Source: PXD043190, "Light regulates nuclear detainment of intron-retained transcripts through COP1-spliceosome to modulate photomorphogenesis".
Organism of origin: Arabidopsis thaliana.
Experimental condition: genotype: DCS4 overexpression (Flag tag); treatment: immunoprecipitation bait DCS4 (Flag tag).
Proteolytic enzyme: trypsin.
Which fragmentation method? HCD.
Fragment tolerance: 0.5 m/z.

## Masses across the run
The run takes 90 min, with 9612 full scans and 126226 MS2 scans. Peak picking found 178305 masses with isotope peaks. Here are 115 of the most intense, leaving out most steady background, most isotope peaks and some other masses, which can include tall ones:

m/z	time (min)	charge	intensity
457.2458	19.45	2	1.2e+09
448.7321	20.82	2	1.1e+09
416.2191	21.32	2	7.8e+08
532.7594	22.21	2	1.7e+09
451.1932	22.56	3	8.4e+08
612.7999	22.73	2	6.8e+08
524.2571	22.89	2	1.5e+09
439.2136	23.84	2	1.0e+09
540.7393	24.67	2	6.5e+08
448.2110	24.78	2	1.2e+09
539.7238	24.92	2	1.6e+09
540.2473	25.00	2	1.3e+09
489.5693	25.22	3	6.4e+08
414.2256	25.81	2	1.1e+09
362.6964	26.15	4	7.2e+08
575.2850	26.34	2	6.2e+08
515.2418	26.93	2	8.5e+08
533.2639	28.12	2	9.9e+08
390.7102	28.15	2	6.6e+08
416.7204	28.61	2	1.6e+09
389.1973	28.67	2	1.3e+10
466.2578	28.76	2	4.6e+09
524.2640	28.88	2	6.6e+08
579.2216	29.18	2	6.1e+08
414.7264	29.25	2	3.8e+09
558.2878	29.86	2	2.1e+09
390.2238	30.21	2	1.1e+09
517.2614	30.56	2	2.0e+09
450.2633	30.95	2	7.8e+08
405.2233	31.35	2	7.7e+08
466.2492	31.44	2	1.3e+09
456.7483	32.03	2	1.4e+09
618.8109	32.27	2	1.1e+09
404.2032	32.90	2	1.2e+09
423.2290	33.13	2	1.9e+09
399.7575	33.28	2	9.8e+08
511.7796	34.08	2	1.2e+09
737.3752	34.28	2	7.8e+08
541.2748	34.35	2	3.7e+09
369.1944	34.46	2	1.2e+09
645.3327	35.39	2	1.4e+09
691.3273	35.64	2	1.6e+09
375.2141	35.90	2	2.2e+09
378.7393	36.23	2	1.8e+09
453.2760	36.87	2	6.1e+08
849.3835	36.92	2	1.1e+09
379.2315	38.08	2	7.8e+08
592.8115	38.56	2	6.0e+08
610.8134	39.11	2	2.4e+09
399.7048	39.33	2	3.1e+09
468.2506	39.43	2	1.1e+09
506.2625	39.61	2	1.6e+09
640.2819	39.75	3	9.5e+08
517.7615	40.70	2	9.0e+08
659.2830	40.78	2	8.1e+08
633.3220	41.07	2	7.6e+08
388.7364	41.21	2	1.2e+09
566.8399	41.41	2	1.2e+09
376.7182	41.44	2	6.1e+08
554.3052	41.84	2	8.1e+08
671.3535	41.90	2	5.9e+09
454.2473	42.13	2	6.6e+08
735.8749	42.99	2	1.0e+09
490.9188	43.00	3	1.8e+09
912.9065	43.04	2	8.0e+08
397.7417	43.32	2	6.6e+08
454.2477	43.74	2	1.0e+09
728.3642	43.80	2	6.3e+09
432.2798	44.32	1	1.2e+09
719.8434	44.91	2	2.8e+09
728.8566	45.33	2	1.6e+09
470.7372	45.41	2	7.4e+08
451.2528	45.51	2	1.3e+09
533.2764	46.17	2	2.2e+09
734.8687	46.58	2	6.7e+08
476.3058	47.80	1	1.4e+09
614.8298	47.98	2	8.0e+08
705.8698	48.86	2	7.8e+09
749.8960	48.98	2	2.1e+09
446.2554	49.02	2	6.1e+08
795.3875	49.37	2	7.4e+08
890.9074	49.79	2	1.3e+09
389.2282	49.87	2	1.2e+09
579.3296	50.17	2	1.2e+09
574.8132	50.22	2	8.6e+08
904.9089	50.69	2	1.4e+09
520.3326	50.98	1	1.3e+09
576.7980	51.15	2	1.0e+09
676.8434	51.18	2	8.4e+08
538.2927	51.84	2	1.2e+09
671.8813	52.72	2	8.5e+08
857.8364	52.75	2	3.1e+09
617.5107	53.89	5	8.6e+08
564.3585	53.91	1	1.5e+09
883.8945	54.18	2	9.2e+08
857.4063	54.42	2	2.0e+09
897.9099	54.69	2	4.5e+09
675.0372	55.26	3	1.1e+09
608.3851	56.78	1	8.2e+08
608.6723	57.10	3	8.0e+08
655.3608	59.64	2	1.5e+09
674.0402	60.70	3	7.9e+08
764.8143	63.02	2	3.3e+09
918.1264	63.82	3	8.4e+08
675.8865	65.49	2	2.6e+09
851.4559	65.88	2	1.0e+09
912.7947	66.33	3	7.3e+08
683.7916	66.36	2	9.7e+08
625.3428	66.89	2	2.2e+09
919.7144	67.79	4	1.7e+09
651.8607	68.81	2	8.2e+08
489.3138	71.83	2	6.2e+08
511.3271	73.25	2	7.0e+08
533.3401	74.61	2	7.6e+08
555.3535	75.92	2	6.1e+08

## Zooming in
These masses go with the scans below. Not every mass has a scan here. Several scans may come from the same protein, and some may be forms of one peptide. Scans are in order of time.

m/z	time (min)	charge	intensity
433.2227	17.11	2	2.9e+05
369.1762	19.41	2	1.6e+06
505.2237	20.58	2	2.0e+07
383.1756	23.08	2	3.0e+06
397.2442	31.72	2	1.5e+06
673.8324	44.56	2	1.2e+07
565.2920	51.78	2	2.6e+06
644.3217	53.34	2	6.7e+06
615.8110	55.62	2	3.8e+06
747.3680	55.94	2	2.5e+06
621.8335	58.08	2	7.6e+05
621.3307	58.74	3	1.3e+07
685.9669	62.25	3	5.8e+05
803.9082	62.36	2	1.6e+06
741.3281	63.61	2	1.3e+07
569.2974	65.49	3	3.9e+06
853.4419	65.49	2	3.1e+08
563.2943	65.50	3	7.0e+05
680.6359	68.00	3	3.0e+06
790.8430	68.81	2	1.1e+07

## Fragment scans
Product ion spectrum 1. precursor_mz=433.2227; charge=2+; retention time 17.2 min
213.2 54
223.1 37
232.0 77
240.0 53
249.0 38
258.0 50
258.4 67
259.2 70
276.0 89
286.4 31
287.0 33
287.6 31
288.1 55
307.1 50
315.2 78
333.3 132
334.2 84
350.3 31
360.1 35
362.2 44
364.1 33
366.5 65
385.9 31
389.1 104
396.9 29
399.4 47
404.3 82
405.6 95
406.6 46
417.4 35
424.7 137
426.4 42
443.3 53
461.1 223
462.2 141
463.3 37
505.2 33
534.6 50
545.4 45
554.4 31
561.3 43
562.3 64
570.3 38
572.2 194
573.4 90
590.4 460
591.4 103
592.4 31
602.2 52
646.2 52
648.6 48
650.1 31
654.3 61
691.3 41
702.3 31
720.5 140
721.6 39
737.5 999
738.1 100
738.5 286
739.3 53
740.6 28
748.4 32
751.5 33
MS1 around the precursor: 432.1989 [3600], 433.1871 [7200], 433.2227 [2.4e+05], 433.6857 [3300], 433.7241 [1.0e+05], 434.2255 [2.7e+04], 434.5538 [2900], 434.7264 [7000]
Best match: KFEGAGEK (0.99)
What each peak is:
y2 or b2	276.0
y3-H2O	315.2
y3	333.3
y4	404.3
y5-H2O	443.3
y5	461.1
b6-H2O or y6-H2O	572.2
y6	590.4
y6 isotope	591.4
b7-NH3	702.3
y7	737.5

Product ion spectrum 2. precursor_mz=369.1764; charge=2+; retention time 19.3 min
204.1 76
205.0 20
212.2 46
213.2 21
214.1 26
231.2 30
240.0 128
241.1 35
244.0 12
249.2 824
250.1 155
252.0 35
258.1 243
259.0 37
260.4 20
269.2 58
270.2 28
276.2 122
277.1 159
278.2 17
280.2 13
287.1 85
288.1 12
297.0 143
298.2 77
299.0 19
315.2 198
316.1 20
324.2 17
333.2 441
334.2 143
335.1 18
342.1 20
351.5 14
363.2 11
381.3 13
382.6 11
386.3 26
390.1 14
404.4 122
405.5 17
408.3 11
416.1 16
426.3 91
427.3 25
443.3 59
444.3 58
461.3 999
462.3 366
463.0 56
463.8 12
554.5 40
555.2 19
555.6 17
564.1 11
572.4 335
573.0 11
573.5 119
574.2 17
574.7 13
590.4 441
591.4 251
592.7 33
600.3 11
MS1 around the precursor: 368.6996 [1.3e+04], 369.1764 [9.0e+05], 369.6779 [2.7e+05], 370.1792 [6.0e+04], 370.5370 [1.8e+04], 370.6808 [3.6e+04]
Relative to scan 1, the neutral mass is about 128.09 Da lighter. Recurring here: scan 1's y3, y4, y5 and y6.
Best match: FEGAGEK (0.99)
What each peak is:
y5++	231.2
a2	249.2
y2	276.2
b2	277.1
y3-H2O	315.2
y3	333.2
b3	334.2
y4-H2O	386.3
y4	404.4
y4 isotope	405.5
y5-H2O	443.3
y5	461.3
y6	590.4

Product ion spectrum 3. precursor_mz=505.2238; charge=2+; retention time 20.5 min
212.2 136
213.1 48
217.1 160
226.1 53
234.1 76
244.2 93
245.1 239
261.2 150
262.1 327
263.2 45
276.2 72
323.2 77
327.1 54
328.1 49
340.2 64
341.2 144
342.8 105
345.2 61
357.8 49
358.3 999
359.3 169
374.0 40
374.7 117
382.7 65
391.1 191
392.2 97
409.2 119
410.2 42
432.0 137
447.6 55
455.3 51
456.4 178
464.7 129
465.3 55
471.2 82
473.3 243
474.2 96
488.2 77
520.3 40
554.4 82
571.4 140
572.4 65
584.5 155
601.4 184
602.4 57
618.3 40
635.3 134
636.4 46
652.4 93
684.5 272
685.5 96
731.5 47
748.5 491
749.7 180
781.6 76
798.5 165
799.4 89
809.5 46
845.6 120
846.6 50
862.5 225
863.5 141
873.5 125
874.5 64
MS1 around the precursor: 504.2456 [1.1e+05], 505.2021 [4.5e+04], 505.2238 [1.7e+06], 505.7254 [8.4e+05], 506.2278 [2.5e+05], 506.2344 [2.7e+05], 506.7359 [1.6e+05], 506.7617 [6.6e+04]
Best match: FNM(+15.99)QDPNK (0.99)
What each peak is:
b2-H2O	244.2
b2-NH3	245.1
y2	261.2
b2	262.1
y3-NH3	341.2
y3	358.3
y3 isotope	359.3
b3	409.2
b3 isotope	410.2
y7++	432.0
y4-H2O	455.3
y4-NH3	456.4
y4	473.3
y4 isotope	474.2
b4-NH3	520.3
y5-NH3	584.5
y5	601.4
y5 isotope	602.4
b5-NH3	635.3
b5-NH3 isotope	636.4
b5	652.4
y6	748.5
y6 isotope	749.7
b7-H2O or y7-NH3	845.6
y7	862.5

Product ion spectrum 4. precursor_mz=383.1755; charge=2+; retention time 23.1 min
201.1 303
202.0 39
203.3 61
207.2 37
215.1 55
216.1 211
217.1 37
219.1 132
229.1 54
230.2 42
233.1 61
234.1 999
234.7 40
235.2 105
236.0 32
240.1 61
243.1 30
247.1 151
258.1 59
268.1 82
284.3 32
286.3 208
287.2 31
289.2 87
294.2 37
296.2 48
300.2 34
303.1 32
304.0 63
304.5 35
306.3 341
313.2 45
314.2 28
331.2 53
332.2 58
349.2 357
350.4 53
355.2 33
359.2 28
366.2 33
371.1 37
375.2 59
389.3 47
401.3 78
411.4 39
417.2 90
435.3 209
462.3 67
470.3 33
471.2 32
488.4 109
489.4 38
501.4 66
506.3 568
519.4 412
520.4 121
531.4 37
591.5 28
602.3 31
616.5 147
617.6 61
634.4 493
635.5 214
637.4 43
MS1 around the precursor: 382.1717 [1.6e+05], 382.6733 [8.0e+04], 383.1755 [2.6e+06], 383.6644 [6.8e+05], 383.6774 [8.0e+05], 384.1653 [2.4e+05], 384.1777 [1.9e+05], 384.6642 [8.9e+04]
Best match: MDGIDSK (0.99)
What each peak is:
y2-H2O	216.1
a2	219.1
b2-H2O	229.1
y2	234.1
b2	247.1
b3-H2O	286.3
y3-H2O	331.2
y3	349.2
y3 isotope	350.4
b4	417.2
y4	462.3
y5	519.4
y5 isotope	520.4
y6	634.4
y6 isotope	635.5

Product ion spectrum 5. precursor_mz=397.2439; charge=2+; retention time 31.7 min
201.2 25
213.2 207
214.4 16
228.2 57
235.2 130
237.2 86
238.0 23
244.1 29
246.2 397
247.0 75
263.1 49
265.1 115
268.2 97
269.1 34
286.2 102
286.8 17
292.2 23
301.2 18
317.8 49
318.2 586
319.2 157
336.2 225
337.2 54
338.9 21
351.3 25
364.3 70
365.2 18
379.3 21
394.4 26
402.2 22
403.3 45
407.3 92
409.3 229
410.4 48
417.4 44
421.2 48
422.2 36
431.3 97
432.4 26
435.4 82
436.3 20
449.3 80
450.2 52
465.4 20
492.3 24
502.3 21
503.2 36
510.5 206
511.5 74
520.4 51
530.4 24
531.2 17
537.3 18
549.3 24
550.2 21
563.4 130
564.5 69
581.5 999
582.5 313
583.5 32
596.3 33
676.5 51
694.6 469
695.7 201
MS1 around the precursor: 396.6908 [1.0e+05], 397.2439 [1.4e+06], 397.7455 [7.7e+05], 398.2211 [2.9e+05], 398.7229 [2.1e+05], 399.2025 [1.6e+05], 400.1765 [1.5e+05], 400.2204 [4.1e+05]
Best match: VLATYVK (0.90)
What each peak is:
b2	213.2
y2	246.2
y3	409.3
y3 isotope	410.4
y4-H2O	492.3
y4	510.5
y4 isotope	511.5
b5-H2O	530.4
y5-H2O	563.4
y5	581.5
y5 isotope	582.5
y6-H2O	676.5
y6	694.6
y6 isotope	695.7

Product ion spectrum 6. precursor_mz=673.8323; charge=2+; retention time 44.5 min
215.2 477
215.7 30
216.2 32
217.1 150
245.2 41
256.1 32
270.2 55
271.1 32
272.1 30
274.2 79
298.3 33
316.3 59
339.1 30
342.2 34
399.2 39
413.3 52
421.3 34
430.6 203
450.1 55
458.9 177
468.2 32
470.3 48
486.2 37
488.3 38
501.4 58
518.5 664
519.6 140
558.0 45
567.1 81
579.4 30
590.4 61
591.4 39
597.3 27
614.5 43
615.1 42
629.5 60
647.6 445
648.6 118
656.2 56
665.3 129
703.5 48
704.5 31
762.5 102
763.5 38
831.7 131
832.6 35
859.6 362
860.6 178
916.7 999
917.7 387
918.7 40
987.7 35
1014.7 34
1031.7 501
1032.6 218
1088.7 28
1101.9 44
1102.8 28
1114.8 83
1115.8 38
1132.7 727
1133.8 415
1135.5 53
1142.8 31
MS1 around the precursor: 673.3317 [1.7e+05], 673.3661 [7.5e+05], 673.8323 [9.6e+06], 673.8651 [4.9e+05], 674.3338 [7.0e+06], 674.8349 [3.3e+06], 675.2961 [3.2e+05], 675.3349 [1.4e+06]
Best match: TLTDGPDEPFVR (0.99)
What each peak is:
b2	215.2
b3-H2O	298.3
b3	316.3
b4-H2O	413.3
y7++	430.6
y8++	458.9
b5	488.3
y4-NH3	501.4
y4	518.5
y4 isotope	519.6
y10++	567.1
y5-H2O	629.5
y5	647.6
y5 isotope	648.6
prec-H2O++	665.3
y6	762.5
y6 isotope	763.5
y7	859.6
y7 isotope	860.6
y8	916.7
y8 isotope	917.7
y9-NH3	1014.7
y9	1031.7
y9 isotope	1032.6
y10	1132.7
y10 isotope	1133.8

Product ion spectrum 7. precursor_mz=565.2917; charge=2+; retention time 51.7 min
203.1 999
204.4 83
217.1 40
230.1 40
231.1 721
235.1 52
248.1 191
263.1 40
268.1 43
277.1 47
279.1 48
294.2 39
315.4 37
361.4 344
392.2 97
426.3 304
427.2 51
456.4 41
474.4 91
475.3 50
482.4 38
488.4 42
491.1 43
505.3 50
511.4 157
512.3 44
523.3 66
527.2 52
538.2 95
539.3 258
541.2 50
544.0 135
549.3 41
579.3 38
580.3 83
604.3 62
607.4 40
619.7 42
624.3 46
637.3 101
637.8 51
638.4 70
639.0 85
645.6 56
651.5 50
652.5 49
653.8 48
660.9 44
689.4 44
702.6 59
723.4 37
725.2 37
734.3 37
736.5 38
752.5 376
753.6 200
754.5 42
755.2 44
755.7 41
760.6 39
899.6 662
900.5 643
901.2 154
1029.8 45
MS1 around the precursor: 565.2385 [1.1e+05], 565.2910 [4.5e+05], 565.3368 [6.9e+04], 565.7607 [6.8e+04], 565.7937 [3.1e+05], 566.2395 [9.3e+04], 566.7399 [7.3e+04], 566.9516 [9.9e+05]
Best match: TEFDYLITK (0.99)
What each peak is:
a2	203.1
b2	231.1
y2	248.1
y3	361.4
y4-H2O	456.4
y4	474.4
y5	637.3
y6	752.5
y6 isotope	753.6
y7	899.6

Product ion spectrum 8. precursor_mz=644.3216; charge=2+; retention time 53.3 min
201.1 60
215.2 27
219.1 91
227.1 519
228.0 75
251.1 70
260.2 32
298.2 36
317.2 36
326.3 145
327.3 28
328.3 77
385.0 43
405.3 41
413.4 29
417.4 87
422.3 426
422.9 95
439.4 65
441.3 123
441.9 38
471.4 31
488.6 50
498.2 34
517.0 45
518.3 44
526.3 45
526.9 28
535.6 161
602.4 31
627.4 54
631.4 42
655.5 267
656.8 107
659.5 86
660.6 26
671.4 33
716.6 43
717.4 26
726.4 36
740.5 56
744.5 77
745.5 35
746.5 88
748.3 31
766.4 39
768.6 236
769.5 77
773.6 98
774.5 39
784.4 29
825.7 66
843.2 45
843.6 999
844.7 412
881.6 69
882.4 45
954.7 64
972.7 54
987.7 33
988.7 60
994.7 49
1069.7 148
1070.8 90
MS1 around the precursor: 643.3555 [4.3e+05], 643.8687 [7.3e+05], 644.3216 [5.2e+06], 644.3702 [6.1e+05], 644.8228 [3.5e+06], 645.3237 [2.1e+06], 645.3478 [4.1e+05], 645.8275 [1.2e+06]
Best match: FAPEPSGYLHIG (0.99)
What each peak is:
b2	219.1
b3-H2O	298.2
y3	326.3
a4	417.4
y8++	422.3
y4	439.4
y10++	535.6
y5	602.4
y6	659.5
y6 isotope	660.6
y7	746.5
y8	843.6
y8 isotope	844.7
y9-H2O	954.7
y9	972.7
y10	1069.7
y10 isotope	1070.8

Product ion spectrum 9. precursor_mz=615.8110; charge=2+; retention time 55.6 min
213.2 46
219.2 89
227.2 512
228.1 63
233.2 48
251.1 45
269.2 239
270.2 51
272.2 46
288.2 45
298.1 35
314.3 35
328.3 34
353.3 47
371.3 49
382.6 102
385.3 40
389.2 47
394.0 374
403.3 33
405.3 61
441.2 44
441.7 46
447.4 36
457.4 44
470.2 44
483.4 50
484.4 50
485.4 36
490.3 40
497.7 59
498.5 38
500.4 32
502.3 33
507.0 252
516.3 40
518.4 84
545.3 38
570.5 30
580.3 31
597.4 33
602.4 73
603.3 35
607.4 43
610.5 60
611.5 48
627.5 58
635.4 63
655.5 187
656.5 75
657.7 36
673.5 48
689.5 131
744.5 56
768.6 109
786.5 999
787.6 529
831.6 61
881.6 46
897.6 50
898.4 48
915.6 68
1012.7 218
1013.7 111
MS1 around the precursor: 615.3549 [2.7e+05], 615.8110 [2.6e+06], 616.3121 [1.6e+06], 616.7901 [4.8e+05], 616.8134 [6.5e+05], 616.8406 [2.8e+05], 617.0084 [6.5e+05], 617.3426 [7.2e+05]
Compared with scan 8, this peptide measures about 57.02 Da lighter. Recurring here: scan 8's b2. Moved by the same mass: that scan's y3 to 269.2 (y2 here), y4 to 382.6 (y3 here), y5 to 545.3 (y4 here), y6 to 602.4 (y5 here), y7 to 689.5 (y6 here).
Best match: FAPEPSGYLHI (0.99)
What each peak is:
b2	219.2
y2	269.2
y3	382.6
y7++	394.0
y9++	507.0
y4	545.3
y5	602.4
y5 isotope	603.3
y6	689.5
y7-H2O	768.6
y7	786.5
y7 isotope	787.6
b8-H2O	831.6
y8-H2O	897.6
y8	915.6
y9	1012.7
y9 isotope	1013.7

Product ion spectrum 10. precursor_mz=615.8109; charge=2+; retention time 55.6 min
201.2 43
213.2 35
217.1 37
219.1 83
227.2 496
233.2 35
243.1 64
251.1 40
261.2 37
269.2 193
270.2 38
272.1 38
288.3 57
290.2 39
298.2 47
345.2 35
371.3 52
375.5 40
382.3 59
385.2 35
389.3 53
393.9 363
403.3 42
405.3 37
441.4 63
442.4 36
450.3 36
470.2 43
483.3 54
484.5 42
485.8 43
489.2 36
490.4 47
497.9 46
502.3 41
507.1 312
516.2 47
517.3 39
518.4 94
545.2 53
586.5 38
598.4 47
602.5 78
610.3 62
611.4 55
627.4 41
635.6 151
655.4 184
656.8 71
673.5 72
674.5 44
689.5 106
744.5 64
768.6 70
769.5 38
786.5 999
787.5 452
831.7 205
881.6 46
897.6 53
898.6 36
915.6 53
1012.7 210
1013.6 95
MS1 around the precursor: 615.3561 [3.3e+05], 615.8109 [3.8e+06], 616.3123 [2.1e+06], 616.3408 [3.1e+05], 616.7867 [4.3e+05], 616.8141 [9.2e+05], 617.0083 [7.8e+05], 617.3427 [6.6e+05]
Same precursor as scan 9 and at about the same time. The peaks in common include scan 9's y3, y5, y6, y7, y7++, y8, y9 and y9++.
Best match: FAPEPSGYLHI (0.99)
What each peak is:
b2-H2O	201.2
b2	219.1
y2	269.2
a3	288.3
b3-H2O	298.2
y3	382.3
y7++	393.9
y9++	507.1
y5	602.5
y6	689.5
y7-H2O	768.6
y7-H2O isotope	769.5
y7	786.5
y7 isotope	787.5
b8-H2O	831.7
y8-H2O	897.6
y8-H2O isotope	898.6
y8	915.6
y9	1012.7
y9 isotope	1013.6

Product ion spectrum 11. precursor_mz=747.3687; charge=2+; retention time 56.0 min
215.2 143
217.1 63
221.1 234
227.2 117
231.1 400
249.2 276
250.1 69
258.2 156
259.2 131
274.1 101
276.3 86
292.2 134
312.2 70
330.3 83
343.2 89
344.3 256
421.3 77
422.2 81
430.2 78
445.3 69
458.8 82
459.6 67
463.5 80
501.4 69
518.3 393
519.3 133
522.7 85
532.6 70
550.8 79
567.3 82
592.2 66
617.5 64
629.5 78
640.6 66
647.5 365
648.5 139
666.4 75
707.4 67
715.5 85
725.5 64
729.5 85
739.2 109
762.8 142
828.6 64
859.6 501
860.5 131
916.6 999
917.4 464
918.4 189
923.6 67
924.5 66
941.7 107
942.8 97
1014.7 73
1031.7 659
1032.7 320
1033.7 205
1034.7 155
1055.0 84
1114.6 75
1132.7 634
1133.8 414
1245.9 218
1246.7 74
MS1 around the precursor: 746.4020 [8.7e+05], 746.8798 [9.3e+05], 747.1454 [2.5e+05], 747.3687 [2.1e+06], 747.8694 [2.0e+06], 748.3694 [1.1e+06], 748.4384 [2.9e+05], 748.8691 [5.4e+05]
Relative to scan 6, the neutral mass is about 147.07 Da heavier. The peaks in common include that scan's y4, y5, y6, y7, y8, y8++, y9 and y10. Moved by the same mass: that scan's b3 to 463.5 (b4 here).
Best match: FTLTDGPDEPFVR (0.99)
What each peak is:
a2	221.1
b2-H2O	231.1
b2	249.2
b3-H2O	344.3
y3	421.3
b4-H2O	445.3
y8++	458.8
b4	463.5
y4-NH3	501.4
y4	518.3
y4 isotope	519.3
b6-H2O	617.5
y5-H2O	629.5
y5	647.5
y5 isotope	648.5
y6	762.8
y7	859.6
y7 isotope	860.5
y8	916.6
y8 isotope	917.4
y9-NH3	1014.7
y9	1031.7
y9 isotope	1032.7
y10-H2O	1114.6
y10	1132.7
y10 isotope	1133.8
y11	1245.9
y11 isotope	1246.7

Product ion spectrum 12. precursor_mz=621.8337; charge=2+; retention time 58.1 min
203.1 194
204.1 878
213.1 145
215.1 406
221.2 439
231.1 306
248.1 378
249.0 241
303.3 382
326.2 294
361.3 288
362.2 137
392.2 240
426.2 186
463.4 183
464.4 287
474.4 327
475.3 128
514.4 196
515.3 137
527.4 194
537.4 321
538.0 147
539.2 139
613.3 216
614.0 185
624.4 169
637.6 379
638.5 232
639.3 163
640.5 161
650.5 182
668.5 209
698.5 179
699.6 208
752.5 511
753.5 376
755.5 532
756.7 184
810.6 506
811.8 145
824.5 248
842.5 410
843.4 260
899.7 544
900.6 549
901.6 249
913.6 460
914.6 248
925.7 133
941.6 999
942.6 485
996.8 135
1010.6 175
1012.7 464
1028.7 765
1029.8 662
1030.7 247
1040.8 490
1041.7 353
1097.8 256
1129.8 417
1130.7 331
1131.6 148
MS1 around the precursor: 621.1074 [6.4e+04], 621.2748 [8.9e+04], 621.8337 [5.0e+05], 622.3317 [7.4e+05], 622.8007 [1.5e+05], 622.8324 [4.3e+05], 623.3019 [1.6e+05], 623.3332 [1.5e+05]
Relative to scan 7, this peptide measures about 113.08 Da heavier. Shared peaks include scan 7's y2, y3, y4, y5, y6 and y7.
Best match: LTEFDYLITK (0.99)
What each peak is:
b2	215.1
y2	248.1
b3-H2O	326.2
y3	361.3
a4	463.4
y4	474.4
y4 isotope	475.3
y5	637.6
y6	752.5
y7	899.7
y8-H2O	1010.6
y8	1028.7
y9	1129.8
y9 isotope	1130.7

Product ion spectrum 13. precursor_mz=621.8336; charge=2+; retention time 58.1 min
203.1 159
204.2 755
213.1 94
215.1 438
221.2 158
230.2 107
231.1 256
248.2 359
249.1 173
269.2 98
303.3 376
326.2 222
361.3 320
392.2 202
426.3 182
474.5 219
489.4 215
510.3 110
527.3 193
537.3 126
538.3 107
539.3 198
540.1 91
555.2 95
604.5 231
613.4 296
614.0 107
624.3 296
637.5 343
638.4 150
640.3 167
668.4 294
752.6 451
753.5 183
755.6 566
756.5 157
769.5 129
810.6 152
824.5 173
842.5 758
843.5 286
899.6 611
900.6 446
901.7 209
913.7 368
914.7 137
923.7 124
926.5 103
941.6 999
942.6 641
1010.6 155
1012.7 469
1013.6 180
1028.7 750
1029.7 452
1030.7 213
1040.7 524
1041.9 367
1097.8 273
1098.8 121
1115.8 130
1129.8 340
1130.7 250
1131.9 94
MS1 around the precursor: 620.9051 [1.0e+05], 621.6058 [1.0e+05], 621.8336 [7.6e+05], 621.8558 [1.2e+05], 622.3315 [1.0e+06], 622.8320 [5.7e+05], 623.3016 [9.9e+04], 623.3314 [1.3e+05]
The same precursor as scan 12 and at about the same time. Shared peaks include that scan's y2, y3, y4, y5, y6, y7, y8 and y9.
Best match: LTEFDYLITK (0.99)
What each peak is:
b2	215.1
y2-H2O	230.2
y2	248.2
b3-H2O	326.2
y3	361.3
y4	474.5
y5	637.5
y5 isotope	638.4
y6	752.6
y6 isotope	753.5
b6	769.5
y7	899.6
y7 isotope	900.6
y8-H2O	1010.6
y8	1028.7
y8 isotope	1029.7
y9	1129.8
y9 isotope	1130.7

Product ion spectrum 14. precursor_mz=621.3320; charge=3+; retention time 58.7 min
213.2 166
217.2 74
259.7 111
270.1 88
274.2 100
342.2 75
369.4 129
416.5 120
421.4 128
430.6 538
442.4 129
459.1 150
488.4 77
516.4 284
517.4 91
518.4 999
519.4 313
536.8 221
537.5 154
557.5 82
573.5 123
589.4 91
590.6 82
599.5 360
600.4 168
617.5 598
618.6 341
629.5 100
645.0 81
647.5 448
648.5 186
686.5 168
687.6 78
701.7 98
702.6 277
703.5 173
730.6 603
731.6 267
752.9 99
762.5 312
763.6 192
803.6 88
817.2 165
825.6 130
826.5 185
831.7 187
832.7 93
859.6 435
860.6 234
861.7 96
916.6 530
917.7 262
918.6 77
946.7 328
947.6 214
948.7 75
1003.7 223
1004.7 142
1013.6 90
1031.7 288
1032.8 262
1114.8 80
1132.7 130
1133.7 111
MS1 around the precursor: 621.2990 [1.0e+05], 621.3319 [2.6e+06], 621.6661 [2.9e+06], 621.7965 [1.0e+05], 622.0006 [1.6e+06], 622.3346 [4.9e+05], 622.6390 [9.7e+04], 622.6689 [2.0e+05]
Relative to scan 11, this peptide measures about 368.25 Da heavier. The peaks in common include scan 11's y4, y5, y6, y7, y8, y8++, y9 and y10. Shifted by that mass: scan 11's b2 to 617.5 (b5 here), b4 to 831.7 (b7 here).
Best match: RVLFTLTDGPDEPFVR (0.99)
What each peak is:
y2	274.2
b3	369.4
b7++	416.5
y3	421.4
y7++	430.6
y8++	459.1
a4	488.4
b4 or y9++	516.4
y4	518.4
y4 isotope	519.4
b5-H2O or b11-H2O++	599.5
b5	617.5
y5-H2O	629.5
y5	647.5
y5 isotope	648.5
a6	702.6
b6	730.6
b6 isotope	731.6
y6	762.5
y6 isotope	763.6
a7	803.6
b7	831.7
b7 isotope	832.7
y7	859.6
y7 isotope	860.6
y8	916.6
y8 isotope	917.7
b8	946.7
b8 isotope	947.6
b9	1003.7
b9 isotope	1004.7
y9-H2O	1013.6
y9	1031.7
y10	1132.7
y10 isotope	1133.7

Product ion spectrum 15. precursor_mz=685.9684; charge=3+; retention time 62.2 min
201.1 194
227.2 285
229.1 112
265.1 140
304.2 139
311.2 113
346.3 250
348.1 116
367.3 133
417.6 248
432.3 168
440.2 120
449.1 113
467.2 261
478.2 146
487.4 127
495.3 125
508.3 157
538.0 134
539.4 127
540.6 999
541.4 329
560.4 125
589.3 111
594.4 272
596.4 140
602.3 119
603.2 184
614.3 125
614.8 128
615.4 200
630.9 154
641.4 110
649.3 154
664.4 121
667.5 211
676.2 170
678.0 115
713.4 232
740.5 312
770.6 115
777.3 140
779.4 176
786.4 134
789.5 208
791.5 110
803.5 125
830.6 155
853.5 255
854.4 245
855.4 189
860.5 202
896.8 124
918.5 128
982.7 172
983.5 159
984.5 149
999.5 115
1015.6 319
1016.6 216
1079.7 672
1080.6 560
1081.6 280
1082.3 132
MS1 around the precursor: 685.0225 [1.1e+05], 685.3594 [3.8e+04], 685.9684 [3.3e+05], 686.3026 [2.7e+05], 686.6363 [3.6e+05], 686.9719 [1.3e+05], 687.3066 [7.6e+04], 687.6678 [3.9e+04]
Best match: VTYTSDYFPELM(+15.99)DMAEK (0.90) or VTYTSDYFPELMDM(+15.99)AEK (0.10)
Positional isomers that this scan does not fully resolve.
What each peak is (first sequence):
b3-H2O	346.3
b9++	538.0
y9++	540.6
b10++	602.3
b6	667.5
y6	740.5
y7	853.5
y8	982.7
y9	1079.7
y9 isotope	1080.6

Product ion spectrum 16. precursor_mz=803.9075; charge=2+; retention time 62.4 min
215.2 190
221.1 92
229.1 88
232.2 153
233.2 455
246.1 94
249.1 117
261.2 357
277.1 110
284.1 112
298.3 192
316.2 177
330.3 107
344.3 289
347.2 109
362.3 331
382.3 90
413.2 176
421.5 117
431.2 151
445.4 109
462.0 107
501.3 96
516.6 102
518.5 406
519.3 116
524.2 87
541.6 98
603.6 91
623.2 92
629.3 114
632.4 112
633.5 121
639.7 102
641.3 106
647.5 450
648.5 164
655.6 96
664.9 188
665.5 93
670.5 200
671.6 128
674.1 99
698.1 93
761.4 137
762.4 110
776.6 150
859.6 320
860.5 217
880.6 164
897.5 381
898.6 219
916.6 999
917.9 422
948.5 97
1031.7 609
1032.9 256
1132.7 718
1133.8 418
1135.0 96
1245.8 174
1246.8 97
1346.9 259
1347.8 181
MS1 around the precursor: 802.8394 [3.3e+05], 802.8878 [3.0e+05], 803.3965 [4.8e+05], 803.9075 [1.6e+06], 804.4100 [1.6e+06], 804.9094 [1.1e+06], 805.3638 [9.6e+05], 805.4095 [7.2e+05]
Relative to scan 11, this peptide measures about 113.08 Da heavier. Recurring here: that scan's y3, y4, y5, y7, y8, y9, y10 and y11. Shifted by that mass: scan 11's b2 to 362.3 (b3 here).
Best match: LFTLTDGPDEPFVR (0.99)
What each peak is:
a2	233.2
b2	261.2
b3	362.3
y3	421.5
y9++	516.6
y4	518.5
y4 isotope	519.3
y5	647.5
y5 isotope	648.5
y12++	674.1
y7	859.6
y7 isotope	860.5
y8	916.6
y9	1031.7
y10	1132.7
y10 isotope	1133.8
y11	1245.8
y11 isotope	1246.8
y12	1346.9
y12 isotope	1347.8

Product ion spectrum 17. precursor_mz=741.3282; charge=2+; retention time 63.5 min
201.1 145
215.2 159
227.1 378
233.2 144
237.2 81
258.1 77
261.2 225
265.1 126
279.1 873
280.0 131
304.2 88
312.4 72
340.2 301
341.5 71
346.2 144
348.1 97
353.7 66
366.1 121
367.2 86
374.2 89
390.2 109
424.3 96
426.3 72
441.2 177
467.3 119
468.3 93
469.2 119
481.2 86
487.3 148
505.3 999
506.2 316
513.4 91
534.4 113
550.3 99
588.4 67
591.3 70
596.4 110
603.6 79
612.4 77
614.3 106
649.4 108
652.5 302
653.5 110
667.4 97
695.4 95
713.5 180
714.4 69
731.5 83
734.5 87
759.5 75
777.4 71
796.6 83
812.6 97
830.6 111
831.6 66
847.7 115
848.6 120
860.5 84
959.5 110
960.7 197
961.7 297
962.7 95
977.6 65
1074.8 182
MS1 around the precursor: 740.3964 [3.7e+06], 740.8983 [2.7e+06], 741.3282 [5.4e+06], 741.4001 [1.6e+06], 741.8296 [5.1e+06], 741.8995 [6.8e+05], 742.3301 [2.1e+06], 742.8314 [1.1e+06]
Against scan 15, the neutral mass is about 574.24 Da lighter. The peaks in common include scan 15's b6. Moved by the same mass: that scan's y7 to 279.1 (y2 here), y9 to 505.3 (y4 here).
Best match: VTYTSDYFPELM(+15.99) (0.99)
What each peak is:
b2	201.1
y2-H2O	261.2
y2	279.1
b3-H2O	346.2
y3-H2O	390.2
y4-H2O	487.3
y4	505.3
y4 isotope	506.2
b5-H2O	534.4
b6-H2O	649.4
y5	652.5
y5 isotope	653.5
b6	667.4
b7	830.6
b7 isotope	831.6
b8-H2O	959.5
b8	977.6

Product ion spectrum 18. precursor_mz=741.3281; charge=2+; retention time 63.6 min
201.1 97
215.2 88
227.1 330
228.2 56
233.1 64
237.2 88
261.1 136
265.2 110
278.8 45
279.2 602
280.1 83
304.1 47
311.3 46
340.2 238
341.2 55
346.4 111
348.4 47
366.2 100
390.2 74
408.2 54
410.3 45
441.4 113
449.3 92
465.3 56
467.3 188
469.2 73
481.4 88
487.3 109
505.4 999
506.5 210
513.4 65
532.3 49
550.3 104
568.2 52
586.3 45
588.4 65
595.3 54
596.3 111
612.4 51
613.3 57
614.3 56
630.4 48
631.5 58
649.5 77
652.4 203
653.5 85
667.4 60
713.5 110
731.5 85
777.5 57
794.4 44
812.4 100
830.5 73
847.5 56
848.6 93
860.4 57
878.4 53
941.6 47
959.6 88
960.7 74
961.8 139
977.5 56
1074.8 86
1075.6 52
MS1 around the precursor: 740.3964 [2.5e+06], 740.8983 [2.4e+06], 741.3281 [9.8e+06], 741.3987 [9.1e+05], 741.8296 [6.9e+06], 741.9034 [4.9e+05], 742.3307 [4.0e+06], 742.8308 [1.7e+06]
The same precursor as scan 17 and at about the same time. Shared peaks include that scan's b2, b6, b7, b8, y2, y4 and y5.
Best match: VTYTSDYFPELM(+15.99) (0.99)
What each peak is:
b2	201.1
y2-H2O	261.1
y2	279.2
b3-H2O	346.4
y3-H2O	390.2
y3	408.2
b4	465.3
y4-H2O	487.3
y4	505.4
y4 isotope	506.5
b6-H2O	649.5
y5	652.4
y5 isotope	653.5
b6	667.4
b7-H2O	812.4
b7	830.5
b8-H2O	959.6
b8	977.5
b9	1074.8
b9 isotope	1075.6

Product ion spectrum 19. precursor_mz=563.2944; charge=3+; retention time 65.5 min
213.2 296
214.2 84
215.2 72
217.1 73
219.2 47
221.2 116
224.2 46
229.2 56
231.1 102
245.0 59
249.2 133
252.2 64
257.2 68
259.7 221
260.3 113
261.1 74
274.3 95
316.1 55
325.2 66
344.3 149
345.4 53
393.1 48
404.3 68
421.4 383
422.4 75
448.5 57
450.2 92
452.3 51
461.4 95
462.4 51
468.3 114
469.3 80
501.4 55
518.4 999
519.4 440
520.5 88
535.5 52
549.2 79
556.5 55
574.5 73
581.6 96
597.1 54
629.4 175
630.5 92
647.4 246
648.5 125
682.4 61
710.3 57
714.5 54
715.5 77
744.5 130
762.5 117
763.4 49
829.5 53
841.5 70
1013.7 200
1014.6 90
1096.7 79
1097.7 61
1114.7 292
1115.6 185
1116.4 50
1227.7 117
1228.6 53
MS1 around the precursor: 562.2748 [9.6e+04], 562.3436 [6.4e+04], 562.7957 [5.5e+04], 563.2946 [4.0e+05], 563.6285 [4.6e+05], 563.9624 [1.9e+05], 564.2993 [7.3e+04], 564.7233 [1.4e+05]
Best match: no confident match

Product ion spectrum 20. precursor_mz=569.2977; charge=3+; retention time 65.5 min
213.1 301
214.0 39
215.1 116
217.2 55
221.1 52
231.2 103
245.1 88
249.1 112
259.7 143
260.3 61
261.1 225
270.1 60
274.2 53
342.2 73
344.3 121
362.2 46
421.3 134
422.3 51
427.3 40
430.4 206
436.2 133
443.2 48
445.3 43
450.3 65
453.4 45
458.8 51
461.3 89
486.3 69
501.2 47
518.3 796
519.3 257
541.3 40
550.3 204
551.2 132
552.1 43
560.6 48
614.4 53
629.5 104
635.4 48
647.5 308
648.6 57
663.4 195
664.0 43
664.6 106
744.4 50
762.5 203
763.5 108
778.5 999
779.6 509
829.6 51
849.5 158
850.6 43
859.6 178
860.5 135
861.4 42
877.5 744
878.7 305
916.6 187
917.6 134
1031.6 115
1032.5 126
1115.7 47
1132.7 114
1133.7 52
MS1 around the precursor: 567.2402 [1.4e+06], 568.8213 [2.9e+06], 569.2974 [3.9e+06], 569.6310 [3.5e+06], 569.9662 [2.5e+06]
Against scan 16, the neutral mass is about 99.07 Da heavier. Recurring here: scan 16's y3, y4, y5, y7, y8, y9 and y10. Moved by the same mass: scan 16's b3 to 461.3 (b4 here).
Best match: VLFTLTDGPDEPFVR (0.99)
What each peak is:
b2	213.1
y2	274.2
y3	421.3
y3 isotope	422.3
y7++	430.4
y8++	458.8
b4	461.3
y4	518.3
y4 isotope	519.3
y11-H2O++	614.4
y5-H2O	629.5
y5	647.5
y5 isotope	648.6
y6	762.5
y6 isotope	763.5
b8-H2O	829.6
y7	859.6
y8	916.6
y8 isotope	917.6
y9	1031.6
y10	1132.7
y10 isotope	1133.7

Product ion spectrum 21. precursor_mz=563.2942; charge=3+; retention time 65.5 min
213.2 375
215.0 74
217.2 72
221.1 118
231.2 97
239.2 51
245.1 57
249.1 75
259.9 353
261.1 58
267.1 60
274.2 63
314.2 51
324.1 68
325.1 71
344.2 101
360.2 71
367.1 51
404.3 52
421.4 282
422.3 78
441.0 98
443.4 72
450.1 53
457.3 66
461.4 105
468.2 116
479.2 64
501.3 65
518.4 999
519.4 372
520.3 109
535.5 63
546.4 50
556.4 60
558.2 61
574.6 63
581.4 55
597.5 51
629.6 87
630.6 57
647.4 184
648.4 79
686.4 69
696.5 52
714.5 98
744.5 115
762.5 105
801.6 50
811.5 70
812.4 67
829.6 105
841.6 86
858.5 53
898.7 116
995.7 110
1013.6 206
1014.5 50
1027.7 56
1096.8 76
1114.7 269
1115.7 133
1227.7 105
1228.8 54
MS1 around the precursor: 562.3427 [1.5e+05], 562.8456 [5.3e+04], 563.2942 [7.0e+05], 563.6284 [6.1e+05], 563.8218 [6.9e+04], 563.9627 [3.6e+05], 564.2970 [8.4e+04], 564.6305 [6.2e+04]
Relative to scan 20, this peptide measures about 18.01 Da lighter. The peaks in common include scan 20's b2, b4, y2, y3, y4, y5 and y6. Shifted by that mass: scan 20's y9 to 1013.6, y10 to 1114.7.
Best match: VLFTLTD(-18.01)GPDEPFVR (0.65) or VLFTLT(-18.01)DGPDEPFVR (0.15) or VLFTLTDGPD(-18.01)EPFVR (0.05) or something unlisted (0.15)
Positional isomers that this scan does not fully resolve.
What each peak is (first sequence):
b2	213.2
y4++	259.9
y2	274.2
b3	360.2
y3-NH3	404.3
y3	421.4
y3 isotope	422.3
b4-H2O	443.4
b4	461.4
y4	518.4
y4 isotope	519.4
b5	574.6
y5	647.4
y5 isotope	648.4
y6-H2O	744.5
y6	762.5
b8	829.6
y7-H2O	841.6
y9	1013.6
y9 isotope	1014.5
y10	1114.7
y10 isotope	1115.7
y11	1227.7
y11 isotope	1228.8

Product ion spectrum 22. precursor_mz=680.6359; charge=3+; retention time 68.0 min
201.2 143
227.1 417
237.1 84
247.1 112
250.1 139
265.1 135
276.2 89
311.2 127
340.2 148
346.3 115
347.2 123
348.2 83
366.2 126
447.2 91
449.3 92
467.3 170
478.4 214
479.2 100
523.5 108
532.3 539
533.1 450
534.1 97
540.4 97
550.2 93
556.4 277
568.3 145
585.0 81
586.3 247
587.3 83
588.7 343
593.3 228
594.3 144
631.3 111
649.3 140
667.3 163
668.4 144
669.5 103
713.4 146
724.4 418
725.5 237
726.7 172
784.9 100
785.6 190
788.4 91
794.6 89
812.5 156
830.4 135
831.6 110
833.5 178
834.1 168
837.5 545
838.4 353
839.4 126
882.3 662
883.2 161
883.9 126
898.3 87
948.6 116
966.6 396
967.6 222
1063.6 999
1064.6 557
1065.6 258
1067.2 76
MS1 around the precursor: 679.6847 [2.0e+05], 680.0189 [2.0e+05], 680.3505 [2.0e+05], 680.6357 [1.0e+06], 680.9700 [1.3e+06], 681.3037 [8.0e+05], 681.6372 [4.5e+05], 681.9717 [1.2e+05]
Relative to scan 15, this peptide measures about 16.00 Da lighter. The peaks in common include scan 15's b6. Shifted by that mass, divided by the ion's charge: scan 15's y6 to 724.4, y7 to 837.5, y8 to 966.6, y9 to 1063.6, y9++ to 532.3.
Best match: VTYTSDYFPELMDMAEK (0.99)
What each peak is:
b2	201.2
y2	276.2
b3-H2O	346.3
y3	347.2
y4	478.4
y9++	532.3
y5	593.3
b6-H2O	649.3
b6	667.3
y6	724.4
y6 isotope	725.5
y13++	788.4
b7-H2O	812.5
b7	830.4
y7	837.5
y7 isotope	838.4
y8	966.6
y8 isotope	967.6
y9	1063.6
y9 isotope	1064.6

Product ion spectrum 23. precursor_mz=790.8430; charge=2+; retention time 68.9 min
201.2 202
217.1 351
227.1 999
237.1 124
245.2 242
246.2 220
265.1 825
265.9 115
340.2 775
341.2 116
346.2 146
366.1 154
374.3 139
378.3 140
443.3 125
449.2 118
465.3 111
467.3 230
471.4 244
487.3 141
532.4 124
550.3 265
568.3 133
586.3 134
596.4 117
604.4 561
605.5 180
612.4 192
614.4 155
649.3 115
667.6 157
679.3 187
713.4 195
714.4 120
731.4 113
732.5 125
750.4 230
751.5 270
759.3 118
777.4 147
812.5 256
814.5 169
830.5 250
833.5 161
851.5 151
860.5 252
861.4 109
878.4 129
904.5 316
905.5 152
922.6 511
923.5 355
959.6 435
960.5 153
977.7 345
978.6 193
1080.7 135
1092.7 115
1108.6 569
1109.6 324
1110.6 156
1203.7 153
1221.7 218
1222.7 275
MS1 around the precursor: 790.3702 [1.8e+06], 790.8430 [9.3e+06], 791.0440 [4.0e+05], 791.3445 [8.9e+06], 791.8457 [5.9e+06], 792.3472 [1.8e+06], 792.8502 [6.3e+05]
Relative to scan 22, this peptide measures about 459.21 Da lighter. Shared peaks include that scan's b2 and b7. Moved by the same mass: scan 22's y6 to 265.1 (y2 here), y7 to 378.3 (y3 here), y9 to 604.4 (y5 here).
Best match: VTYTSDYFPELMD (0.99)
What each peak is:
b2	201.2
y2	265.1
y3	378.3
b4	465.3
y5	604.4
y5 isotope	605.5
b6-H2O	649.3
y6	751.5
b7-H2O	812.5
b7	830.5
b8-H2O	959.6
b8-H2O isotope	960.5
b8	977.7
b8 isotope	978.6
b10	1203.7

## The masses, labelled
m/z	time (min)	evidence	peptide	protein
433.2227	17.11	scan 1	KFEGAGEK	At5g26710
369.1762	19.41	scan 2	FEGAGEK	At5g26710
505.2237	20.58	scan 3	FNM(+15.99)QDPNK	At5g26710
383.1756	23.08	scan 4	MDGIDSK	At5g26710
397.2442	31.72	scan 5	VLATYVK	At5g26710
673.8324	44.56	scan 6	TLTDGPDEPFVR	At5g26710
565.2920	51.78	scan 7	TEFDYLITK	At5g26710
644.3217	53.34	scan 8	FAPEPSGYLHIG	At5g26710
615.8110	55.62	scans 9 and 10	FAPEPSGYLHI	At5g26710
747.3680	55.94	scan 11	FTLTDGPDEPFVR	At5g26710
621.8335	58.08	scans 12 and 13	LTEFDYLITK	At5g26710
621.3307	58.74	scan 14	RVLFTLTDGPDEPFVR	At5g26710
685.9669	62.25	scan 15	VTYTSDYFPELM(+15.99)DMAEK (site uncertain)	At5g26710
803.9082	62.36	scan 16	LFTLTDGPDEPFVR	At5g26710
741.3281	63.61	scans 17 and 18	VTYTSDYFPELM(+15.99)	At5g26710
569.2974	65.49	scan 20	VLFTLTDGPDEPFVR	At5g26710
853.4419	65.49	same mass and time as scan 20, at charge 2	VLFTLTDGPDEPFVR	At5g26710
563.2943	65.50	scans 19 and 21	VLFTLTD(-18.01)GPDEPFVR (site uncertain)	At5g26710
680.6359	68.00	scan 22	VTYTSDYFPELMDMAEK	At5g26710
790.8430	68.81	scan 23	VTYTSDYFPELMD	At5g26710

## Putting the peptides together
- Scans 1, 2, 3, 4, 5, 6, 7, 8, 9, 10, 11, 12, 13, 14, 15, 16, 17, 18, 20, 21, 22 and 23: 17 peptides of Glutamate--tRNA ligase, cytoplasmic (At5g26710, O82462). These scans cover residues 167-173, 218-229, 282-298, 320-326, 358-365, 531-546, 553-560 and 639-648 of its 719 residues.